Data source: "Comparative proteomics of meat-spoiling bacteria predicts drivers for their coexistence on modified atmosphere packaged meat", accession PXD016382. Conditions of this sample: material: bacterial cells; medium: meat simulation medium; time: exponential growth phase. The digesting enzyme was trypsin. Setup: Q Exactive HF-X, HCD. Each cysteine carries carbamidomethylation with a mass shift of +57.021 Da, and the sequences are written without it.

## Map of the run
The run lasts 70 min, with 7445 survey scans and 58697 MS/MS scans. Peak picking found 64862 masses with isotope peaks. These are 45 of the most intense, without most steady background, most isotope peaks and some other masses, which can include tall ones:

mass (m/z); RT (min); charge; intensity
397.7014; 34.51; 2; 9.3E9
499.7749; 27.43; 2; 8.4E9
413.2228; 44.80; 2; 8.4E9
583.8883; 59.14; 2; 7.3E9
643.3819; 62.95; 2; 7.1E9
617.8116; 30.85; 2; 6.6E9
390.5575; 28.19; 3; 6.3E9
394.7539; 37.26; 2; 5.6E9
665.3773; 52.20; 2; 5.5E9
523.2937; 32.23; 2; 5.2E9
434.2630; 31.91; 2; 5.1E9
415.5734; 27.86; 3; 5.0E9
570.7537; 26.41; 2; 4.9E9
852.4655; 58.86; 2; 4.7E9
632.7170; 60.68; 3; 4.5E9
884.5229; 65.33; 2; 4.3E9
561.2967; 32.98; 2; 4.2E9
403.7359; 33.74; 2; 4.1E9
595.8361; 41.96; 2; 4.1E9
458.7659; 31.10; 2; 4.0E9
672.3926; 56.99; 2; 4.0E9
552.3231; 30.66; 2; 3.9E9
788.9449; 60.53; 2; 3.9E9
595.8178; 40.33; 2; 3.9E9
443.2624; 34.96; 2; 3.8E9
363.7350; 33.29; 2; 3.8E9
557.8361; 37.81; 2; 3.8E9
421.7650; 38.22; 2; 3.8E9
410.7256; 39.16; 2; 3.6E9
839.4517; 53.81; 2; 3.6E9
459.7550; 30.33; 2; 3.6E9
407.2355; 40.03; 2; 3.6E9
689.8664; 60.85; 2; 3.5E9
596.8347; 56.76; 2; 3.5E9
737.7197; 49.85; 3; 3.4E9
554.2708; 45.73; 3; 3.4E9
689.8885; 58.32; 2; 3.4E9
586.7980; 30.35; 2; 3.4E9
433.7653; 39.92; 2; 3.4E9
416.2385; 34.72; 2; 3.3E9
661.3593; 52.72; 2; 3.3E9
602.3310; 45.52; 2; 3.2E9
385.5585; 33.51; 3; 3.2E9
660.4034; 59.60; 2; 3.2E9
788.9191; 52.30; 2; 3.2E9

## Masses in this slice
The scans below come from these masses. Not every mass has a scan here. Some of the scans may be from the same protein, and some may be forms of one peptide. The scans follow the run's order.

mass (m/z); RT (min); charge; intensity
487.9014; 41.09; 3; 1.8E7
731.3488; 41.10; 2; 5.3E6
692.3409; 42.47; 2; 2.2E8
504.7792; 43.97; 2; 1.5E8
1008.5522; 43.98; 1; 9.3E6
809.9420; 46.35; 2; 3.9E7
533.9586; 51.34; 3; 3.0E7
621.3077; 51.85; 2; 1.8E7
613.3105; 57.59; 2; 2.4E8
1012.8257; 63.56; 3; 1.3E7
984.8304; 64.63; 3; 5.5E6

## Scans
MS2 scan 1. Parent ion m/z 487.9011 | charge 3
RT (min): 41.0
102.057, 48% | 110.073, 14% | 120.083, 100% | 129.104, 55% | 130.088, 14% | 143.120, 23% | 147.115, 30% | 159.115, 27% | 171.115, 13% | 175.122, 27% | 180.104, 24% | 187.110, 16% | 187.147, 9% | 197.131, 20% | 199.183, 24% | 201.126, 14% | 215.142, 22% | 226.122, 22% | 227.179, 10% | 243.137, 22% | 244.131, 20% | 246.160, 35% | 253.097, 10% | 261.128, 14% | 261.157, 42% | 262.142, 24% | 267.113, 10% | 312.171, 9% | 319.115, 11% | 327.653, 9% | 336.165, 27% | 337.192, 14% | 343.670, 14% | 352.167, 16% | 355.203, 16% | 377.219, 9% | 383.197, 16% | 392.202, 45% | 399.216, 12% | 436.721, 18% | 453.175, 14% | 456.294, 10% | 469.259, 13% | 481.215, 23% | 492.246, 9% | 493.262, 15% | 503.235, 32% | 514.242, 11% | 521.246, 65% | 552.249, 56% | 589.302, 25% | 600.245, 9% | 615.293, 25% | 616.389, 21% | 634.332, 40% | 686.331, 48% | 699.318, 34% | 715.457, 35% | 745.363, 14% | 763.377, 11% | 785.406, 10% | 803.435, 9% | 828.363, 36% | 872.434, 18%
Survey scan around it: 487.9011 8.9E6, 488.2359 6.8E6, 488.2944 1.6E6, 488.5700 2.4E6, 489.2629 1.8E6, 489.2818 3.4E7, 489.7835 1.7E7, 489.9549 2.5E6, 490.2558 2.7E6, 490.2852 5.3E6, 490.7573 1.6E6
Peaks accounted for: 147.12 = y1+ +K | 261.16 = y2+ +N | 392.20 = y3+ +M | 521.25 = y4+ +E | 261.13 = y4++ | 634.33 = y5+ +I | 763.38 = y6+ +E | 352.17 = b3+ +VDH | 481.22 = b4+ +E | 552.25 = b5+ +A | 699.32 = b6+ +F | 828.36 = b7+ +E | 129.10 = y1-H2O+ | 130.09 = y1-NH3+ | 244.13 = y2-NH3+ | 503.24 = y4-H2O+ | 745.36 = y6-H2O+ | 615.29 = y10-H2O++ | 187.11 = a2+ | 215.14 = EI-CO internal | 243.14 = EI internal | 253.10 = DH internal | 267.11 = HE internal | 102.06 = immonium E | 110.07 = immonium H | 120.08 = immonium F
Best match: VDHEAFEIEMNK - 0.99
From: Alanine--tRNA ligase (alaS, A0A1D2KAI1)

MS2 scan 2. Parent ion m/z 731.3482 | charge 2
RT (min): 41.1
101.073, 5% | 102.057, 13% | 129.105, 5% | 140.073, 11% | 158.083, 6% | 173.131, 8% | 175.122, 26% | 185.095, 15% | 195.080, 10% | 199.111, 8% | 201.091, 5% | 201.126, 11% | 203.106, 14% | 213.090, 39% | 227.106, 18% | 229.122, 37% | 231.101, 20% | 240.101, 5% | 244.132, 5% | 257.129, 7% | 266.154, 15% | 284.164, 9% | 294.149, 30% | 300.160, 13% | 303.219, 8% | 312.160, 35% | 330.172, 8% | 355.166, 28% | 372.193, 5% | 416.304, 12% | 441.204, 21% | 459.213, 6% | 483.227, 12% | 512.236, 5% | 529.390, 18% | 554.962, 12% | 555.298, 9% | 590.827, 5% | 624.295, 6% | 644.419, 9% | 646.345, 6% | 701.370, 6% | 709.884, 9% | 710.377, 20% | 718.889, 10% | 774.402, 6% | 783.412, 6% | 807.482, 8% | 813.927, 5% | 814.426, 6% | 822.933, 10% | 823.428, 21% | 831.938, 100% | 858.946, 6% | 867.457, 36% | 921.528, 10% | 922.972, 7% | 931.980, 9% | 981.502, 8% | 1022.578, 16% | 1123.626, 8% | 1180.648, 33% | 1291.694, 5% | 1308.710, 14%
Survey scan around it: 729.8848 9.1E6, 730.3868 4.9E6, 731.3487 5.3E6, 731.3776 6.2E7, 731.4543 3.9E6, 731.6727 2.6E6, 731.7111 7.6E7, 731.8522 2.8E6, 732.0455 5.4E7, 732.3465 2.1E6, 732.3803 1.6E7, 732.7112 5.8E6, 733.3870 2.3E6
Peaks accounted for: 624.30 = y10++ | 244.13 = y2-NH3+
Best match: VDHEAFEIEMNK - 0.60
From: Alanine--tRNA ligase (alaS, A0A1D2KAI1), if the peptide is right

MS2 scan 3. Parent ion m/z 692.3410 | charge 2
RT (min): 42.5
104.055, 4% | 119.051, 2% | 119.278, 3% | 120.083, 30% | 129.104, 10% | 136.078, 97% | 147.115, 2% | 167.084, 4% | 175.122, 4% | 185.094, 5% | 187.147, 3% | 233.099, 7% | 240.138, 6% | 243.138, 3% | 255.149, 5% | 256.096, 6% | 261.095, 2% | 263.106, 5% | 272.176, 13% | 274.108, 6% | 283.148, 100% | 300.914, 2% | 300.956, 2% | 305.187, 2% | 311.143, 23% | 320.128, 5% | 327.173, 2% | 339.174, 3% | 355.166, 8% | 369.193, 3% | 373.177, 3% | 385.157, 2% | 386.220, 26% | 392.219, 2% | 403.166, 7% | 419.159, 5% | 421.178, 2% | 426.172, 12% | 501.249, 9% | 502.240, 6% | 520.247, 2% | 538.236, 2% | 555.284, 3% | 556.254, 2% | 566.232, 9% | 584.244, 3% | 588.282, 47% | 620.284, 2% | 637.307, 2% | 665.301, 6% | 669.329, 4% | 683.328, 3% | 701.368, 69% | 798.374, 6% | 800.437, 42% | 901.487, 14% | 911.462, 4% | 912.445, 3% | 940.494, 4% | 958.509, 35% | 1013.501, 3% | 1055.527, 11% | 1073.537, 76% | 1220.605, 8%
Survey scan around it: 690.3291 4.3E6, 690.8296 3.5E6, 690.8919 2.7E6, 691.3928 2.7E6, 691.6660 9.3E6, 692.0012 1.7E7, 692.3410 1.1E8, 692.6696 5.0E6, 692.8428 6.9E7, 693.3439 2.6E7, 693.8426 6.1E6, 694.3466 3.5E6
Peaks accounted for: 175.12 = y1+ +R | 272.18 = y2+ +P | 386.22 = y3+ +N | 501.25 = y4+ +D | 588.28 = y5+ +S | 701.37 = y6+ +I | 800.44 = y7+ +V | 901.49 = y8+ +T | 958.51 = y9+ +G | 1073.54 = y10+ +D | 1220.61 = y11+ +F | 311.14 = b2+ +YF | 426.17 = b3+ +D | 584.24 = b5+ +GT | 255.15 = y2-NH3+ | 369.19 = y3-NH3+ | 940.49 = y9-H2O+ | 1055.53 = y10-H2O+ | 566.23 = b5-H2O+ | 665.30 = b6-H2O+ | 283.15 = a2+ | 256.10 = DGT-H2O internal | 263.11 = FD internal | 274.11 = DGT internal | 320.13 = FDG internal | 373.18 = DGTV internal | 421.18 = FDGT internal | 120.08 = immonium F | 136.08 = immonium Y
Best match: YFDGTVISDNPR - 0.99
From: Alanine--tRNA ligase (alaS, A0A1D2KAI1)
Another precursor seems to contribute: EMLEKPNSMTLENYSSAK [z=3] - 147.12 = y1+ | 261.10 = b2+ | 305.19 = y3+ | 392.22 = y4+ | 555.28 = y5+ | 669.33 = y6+ | 798.37 = y7+ | 911.46 = y8+

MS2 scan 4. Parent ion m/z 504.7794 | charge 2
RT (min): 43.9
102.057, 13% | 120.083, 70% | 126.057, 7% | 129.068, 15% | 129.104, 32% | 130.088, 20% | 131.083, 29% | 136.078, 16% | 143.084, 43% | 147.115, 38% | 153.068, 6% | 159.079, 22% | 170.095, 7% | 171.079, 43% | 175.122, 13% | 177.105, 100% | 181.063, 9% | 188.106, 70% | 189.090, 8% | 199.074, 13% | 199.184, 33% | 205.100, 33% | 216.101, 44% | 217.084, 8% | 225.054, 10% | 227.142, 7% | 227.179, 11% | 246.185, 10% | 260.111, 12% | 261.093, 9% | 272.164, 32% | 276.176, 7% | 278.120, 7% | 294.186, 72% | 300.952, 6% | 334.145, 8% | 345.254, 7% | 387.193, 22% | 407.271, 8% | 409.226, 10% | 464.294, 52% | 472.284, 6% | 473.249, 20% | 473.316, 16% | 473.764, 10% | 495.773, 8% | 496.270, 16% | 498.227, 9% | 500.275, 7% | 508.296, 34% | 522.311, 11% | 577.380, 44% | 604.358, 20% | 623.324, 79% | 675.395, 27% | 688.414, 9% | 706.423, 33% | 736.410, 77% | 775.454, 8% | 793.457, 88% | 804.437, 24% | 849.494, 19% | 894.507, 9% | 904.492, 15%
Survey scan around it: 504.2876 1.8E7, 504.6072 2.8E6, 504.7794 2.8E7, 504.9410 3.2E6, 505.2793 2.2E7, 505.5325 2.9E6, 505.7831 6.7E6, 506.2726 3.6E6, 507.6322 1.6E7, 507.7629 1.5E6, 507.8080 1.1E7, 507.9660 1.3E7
Peaks accounted for: 147.12 = y1+ +K | 294.19 = y2+ +F | 407.27 = y3+ +I | 464.29 = y4+ +G | 577.38 = y5+ +I | 706.42 = y6+ +E | 793.46 = y7+ +S | 894.51 = y8+ +T | 216.10 = b2+ +NT | 129.10 = y1-H2O+ | 130.09 = y1-NH3+ | 276.18 = y2-H2O+ | 688.41 = y6-H2O+ | 775.45 = y7-H2O+ | 199.07 = b2-NH3+ | 188.11 = a2+ | 495.77 = precursor-H2O++ | 496.27 = precursor-NH3++ | 387.19 = SEIG internal | 102.06 = immonium E | 120.08 = immonium F
Best match: NTSEIGIFK - 0.99
From: Alanine--tRNA ligase (alaS, A0A1D2KAI1)
Another precursor seems to contribute: SAIIDVYAR [z=2] - 159.08 = b2+ | 175.12 = y1+ | 272.16 = b3+ | 409.23 = y3+ | 508.30 = y4+ | 623.32 = y5+ | 736.41 = y6+ | 849.49 = y7+

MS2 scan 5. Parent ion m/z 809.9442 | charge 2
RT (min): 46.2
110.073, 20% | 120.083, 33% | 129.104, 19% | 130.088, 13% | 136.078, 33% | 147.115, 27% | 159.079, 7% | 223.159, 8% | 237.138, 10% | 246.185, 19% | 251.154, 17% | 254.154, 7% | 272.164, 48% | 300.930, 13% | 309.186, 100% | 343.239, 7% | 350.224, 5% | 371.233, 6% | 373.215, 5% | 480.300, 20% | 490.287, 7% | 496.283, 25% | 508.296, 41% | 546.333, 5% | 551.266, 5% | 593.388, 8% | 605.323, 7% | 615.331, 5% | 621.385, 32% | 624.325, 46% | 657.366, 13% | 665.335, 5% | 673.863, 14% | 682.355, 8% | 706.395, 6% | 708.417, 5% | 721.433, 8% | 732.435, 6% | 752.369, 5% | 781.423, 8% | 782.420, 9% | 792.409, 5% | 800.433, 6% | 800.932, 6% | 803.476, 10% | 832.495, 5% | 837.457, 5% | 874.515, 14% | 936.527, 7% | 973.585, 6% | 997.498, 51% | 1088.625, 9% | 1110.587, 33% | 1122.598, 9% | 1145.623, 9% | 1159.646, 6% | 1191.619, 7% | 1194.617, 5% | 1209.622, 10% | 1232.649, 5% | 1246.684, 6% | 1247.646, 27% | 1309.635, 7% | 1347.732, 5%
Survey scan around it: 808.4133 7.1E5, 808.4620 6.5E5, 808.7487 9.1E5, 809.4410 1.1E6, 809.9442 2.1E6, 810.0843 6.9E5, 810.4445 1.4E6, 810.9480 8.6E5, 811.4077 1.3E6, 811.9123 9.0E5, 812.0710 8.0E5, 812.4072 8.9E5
Peaks accounted for: 147.12 = y1+ +K | 546.33 = y5+ | 732.44 = y7+ +SV | 803.48 = y8+ +A | 874.52 = y9+ +A | 973.59 = y10+ +V | 1159.65 = y12+ +AD | 1246.68 = y13+ +S | 1347.73 = y14+ +T | 159.08 = b2+ +GT | 272.16 = b3+ +I | 373.22 = b4+ +T | 129.10 = y1-H2O+ | 130.09 = y1-NH3+ | 615.33 = y13-NH3++ | 254.15 = b3-H2O+
Best match: GTITSADVAASVTAVQK - 0.85
From: Alanine--tRNA ligase (alaS, A0A1D2KAI1)
Another precursor seems to contribute: TGLVHISEVADSYVK [z=2] - 246.19 = y2+ | 371.23 = b4+ | 496.28 = y4+ | 508.30 = b5+ | 621.39 = b6+ | 682.36 = y6+ | 708.42 = b7+ | 781.42 = y7+ | 837.46 = b8+ | 936.53 = b9+ | 997.50 = y9+ | 1110.59 = y10+ | 1122.60 = b11+ | 1209.62 = b12+ | 1247.65 = y11+

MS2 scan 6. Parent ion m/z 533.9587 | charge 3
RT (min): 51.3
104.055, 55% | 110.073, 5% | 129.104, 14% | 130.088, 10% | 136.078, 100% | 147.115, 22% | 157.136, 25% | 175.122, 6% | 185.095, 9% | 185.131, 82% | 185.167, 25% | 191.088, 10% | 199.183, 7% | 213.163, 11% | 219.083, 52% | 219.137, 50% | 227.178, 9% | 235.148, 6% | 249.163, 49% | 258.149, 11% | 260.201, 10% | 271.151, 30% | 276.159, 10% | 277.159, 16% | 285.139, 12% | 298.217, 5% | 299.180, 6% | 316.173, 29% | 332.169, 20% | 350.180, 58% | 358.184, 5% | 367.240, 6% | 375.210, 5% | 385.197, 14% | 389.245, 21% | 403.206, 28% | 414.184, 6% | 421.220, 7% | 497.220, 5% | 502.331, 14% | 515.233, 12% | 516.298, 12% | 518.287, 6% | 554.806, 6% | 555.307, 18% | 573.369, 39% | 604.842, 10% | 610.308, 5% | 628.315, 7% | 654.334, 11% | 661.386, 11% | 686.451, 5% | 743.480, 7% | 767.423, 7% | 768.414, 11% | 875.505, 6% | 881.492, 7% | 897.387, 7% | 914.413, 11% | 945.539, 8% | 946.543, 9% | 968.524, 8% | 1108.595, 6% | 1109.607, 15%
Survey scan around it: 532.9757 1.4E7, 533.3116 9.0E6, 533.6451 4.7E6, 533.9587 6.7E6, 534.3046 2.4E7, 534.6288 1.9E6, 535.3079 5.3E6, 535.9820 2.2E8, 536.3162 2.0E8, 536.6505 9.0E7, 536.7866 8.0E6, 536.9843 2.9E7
Peaks accounted for: 147.12 = y1+ +K | 276.16 = y2+ +E | 389.25 = y3+ +L | 502.33 = y4+ +I | 573.37 = y5+ +A | 686.45 = y6+ +L | 743.48 = y7+ +G | 285.14 = b2+ +FH | 414.18 = b3+ +E | 515.23 = b4+ +T | 628.32 = b5+ +L | 914.41 = b8+ +NDG | 129.10 = y1-H2O+ | 130.09 = y1-NH3+ | 258.15 = y2-H2O+ | 497.22 = b4-H2O+ | 610.31 = b5-H2O+ | 897.39 = b8-NH3+ | 298.22 = LAI internal | 110.07 = immonium H
Best match: FHETLNDGLAILEK - 0.99
From: Alanine--tRNA ligase (alaS, A0A1D2KAI1)

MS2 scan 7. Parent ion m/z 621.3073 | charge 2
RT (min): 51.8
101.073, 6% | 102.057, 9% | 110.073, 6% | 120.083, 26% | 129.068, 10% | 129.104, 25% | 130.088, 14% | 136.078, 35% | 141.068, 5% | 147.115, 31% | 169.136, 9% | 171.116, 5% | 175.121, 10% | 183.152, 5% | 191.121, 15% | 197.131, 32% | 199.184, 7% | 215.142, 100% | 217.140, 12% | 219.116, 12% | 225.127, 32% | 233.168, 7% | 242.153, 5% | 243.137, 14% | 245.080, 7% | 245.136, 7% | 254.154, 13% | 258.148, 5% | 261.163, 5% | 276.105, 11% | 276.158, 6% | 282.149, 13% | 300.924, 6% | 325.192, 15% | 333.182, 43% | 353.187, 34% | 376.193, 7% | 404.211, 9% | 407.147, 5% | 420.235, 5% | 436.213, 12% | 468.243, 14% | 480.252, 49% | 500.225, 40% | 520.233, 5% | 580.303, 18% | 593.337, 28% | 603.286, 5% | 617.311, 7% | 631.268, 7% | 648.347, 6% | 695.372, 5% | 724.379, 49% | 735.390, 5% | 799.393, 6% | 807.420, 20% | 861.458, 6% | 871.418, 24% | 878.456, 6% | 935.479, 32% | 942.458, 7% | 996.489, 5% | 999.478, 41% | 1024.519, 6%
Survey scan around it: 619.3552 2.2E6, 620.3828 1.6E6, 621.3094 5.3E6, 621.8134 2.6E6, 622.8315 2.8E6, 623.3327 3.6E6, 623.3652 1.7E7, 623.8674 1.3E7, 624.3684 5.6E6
Peaks accounted for: 147.12 = y1+ +K | 276.16 = y2+ +E | 333.18 = y3+ +G | 480.25 = y4+ +F | 593.34 = y5+ +L | 724.38 = y6+ +M | 871.42 = y7+ +M(ox) | 436.21 = y7++ | 942.46 = y8+ +A | 999.48 = y9+ +G | 243.14 = b2+ +EL | 129.10 = y1-H2O+ | 130.09 = y1-NH3+ | 258.15 = y2-H2O+ | 807.42 = y7-CH4SO+ | 404.21 = y7-CH4SO++ | 878.46 = y8-CH4SO+ | 935.48 = y9-CH4SO+ | 225.13 = b2-H2O+ | 282.15 = b3-H2O+ | 353.19 = b4-H2O+ | 500.23 = b5-H2O+ | 631.27 = b6-H2O+ | 102.06 = a1+ | 215.14 = a2+ | 101.07 = GA-CO internal | 129.07 = GA internal | 171.12 = LG internal | 217.14 = ML-CO internal | 233.17 = LF-CO internal | 242.15 = LGA internal | 245.14 = ML internal | 261.16 = LF internal | 276.11 = GAM(ox) internal | 407.15 = GAM(ox)M internal | 120.08 = immonium F
Best match: ELGAM(ox)MLFGEK - 0.99
From: Alanine--tRNA ligase (alaS, A0A1D2KAI1)

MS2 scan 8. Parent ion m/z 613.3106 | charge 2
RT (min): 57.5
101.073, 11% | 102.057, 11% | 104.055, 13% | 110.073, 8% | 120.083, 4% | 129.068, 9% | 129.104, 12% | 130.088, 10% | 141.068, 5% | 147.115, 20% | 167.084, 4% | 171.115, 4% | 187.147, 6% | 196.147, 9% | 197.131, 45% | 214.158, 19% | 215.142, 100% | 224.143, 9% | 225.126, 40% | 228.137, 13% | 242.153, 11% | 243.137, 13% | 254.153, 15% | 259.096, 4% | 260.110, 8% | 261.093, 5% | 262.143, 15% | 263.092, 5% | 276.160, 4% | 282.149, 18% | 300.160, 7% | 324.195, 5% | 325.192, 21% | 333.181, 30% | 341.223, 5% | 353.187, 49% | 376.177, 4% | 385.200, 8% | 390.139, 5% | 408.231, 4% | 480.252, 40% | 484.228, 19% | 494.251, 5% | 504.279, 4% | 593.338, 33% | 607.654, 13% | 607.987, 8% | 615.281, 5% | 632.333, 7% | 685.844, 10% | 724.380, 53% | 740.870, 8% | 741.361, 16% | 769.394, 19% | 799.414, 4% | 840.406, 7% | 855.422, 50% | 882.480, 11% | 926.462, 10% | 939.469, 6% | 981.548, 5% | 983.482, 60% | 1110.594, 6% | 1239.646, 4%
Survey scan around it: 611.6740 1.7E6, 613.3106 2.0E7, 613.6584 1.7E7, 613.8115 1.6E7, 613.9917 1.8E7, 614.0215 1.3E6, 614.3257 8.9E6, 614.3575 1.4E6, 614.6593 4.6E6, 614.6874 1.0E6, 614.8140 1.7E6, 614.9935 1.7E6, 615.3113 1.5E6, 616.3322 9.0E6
Against scan 7, the neutral mass is about 15.99 Da lighter. The peaks in common include scan 7's b2+, y1+, y2+, y3+, y4+, y5+ and y6+. Moved by the same mass: that scan's y7+ to 855.42, y8+ to 926.46, y9+ to 983.48.
Peaks accounted for: 147.12 = y1+ +K | 276.16 = y2+ +E | 333.18 = y3+ +G | 480.25 = y4+ +F | 593.34 = y5+ +L | 724.38 = y6+ +M | 855.42 = y7+ +M | 926.46 = y8+ +A | 983.48 = y9+ +G | 243.14 = b2+ +EL | 300.16 = b3+ +G | 129.10 = y1-H2O+ | 130.09 = y1-NH3+ | 225.13 = b2-H2O+ | 282.15 = b3-H2O+ | 353.19 = b4-H2O+ | 484.23 = b5-H2O+ | 102.06 = a1+ | 215.14 = a2+ | 101.07 = GA-CO internal | 129.07 = GA internal | 171.12 = LG internal | 260.11 = GAM internal | 263.09 = MM internal | 376.18 = MML internal | 104.06 = immonium M | 120.08 = immonium F
Best match: ELGAMMLFGEK - 0.99
From: Alanine--tRNA ligase (alaS, A0A1D2KAI1)
Another precursor seems to contribute: QLVQMEEVIHQLEDK [z=3] - 242.15 = b2+ | 262.14 = y2+ | 341.22 = b3+ | 632.33 = y5+ | 769.39 = y6+ | 882.48 = y7+ | 981.55 = y8+ | 1110.59 = y9+ | 1239.65 = y10+

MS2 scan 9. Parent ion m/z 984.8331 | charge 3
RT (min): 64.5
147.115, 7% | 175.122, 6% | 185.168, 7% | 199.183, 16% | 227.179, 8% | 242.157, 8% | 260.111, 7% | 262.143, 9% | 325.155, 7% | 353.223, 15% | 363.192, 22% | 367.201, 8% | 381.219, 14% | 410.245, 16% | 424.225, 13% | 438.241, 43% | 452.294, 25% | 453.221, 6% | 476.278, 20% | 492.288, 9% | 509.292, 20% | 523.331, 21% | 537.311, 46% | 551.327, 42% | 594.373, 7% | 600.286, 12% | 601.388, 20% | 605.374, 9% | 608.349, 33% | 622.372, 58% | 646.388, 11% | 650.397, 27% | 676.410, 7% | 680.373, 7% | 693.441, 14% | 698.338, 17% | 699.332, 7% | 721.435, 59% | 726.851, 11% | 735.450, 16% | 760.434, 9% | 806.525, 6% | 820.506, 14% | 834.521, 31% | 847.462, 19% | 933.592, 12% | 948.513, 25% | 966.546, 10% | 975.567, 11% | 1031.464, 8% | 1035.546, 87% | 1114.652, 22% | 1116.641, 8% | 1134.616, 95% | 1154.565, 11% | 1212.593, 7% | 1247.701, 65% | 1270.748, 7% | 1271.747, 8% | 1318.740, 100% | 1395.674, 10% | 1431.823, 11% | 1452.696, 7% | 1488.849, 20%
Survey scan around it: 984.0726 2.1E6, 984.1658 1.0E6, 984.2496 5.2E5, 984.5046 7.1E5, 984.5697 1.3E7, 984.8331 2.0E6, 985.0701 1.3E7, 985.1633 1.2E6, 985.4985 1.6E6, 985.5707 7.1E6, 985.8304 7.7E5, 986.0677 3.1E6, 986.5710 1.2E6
Peaks accounted for: 175.12 = y1+ +R | 600.29 = y4+ +FYD | 1154.57 = y9+ | 1395.67 = y12+ +PSG | 698.34 = y12++ | 1452.70 = y13+ +G | 726.85 = y13++ | 227.18 = b2+ +II | 199.18 = a2+
Best match: IIPIEDNFWEIGAGPSGPNTEIFYDR selected as M+2 - 0.60
From: Alanine--tRNA ligase (alaS, A0A1D2KAI1), if the peptide is right

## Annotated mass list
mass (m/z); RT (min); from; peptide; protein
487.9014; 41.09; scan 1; VDHEAFEIEMNK; alaS
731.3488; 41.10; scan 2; VDHEAFEIEMNK (uncertain); alaS, if the peptide is right
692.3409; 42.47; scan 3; YFDGTVISDNPR; alaS
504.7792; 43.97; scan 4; NTSEIGIFK; alaS
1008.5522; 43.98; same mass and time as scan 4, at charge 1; NTSEIGIFK; alaS
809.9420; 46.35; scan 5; GTITSADVAASVTAVQK; alaS
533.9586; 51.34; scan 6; FHETLNDGLAILEK; alaS
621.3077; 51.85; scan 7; ELGAM(ox)MLFGEK; alaS
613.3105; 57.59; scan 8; ELGAMMLFGEK; alaS
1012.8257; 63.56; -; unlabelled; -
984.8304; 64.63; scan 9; IIPIEDNFWEIGAGPSGPNTEIFYDR selected as M+2 (uncertain); alaS, if the peptide is right

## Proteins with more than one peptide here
- Scans 1, 3, 4, 5, 6, 7 and 8: 6 peptides of Alanine--tRNA ligase (alaS, A0A1D2KAI1). These scans cover residues 51-62, 365-378, 421-432, 515-531, 644-654 and 679-687 of its 881 residues. Scans 2 and 9 may belong here too.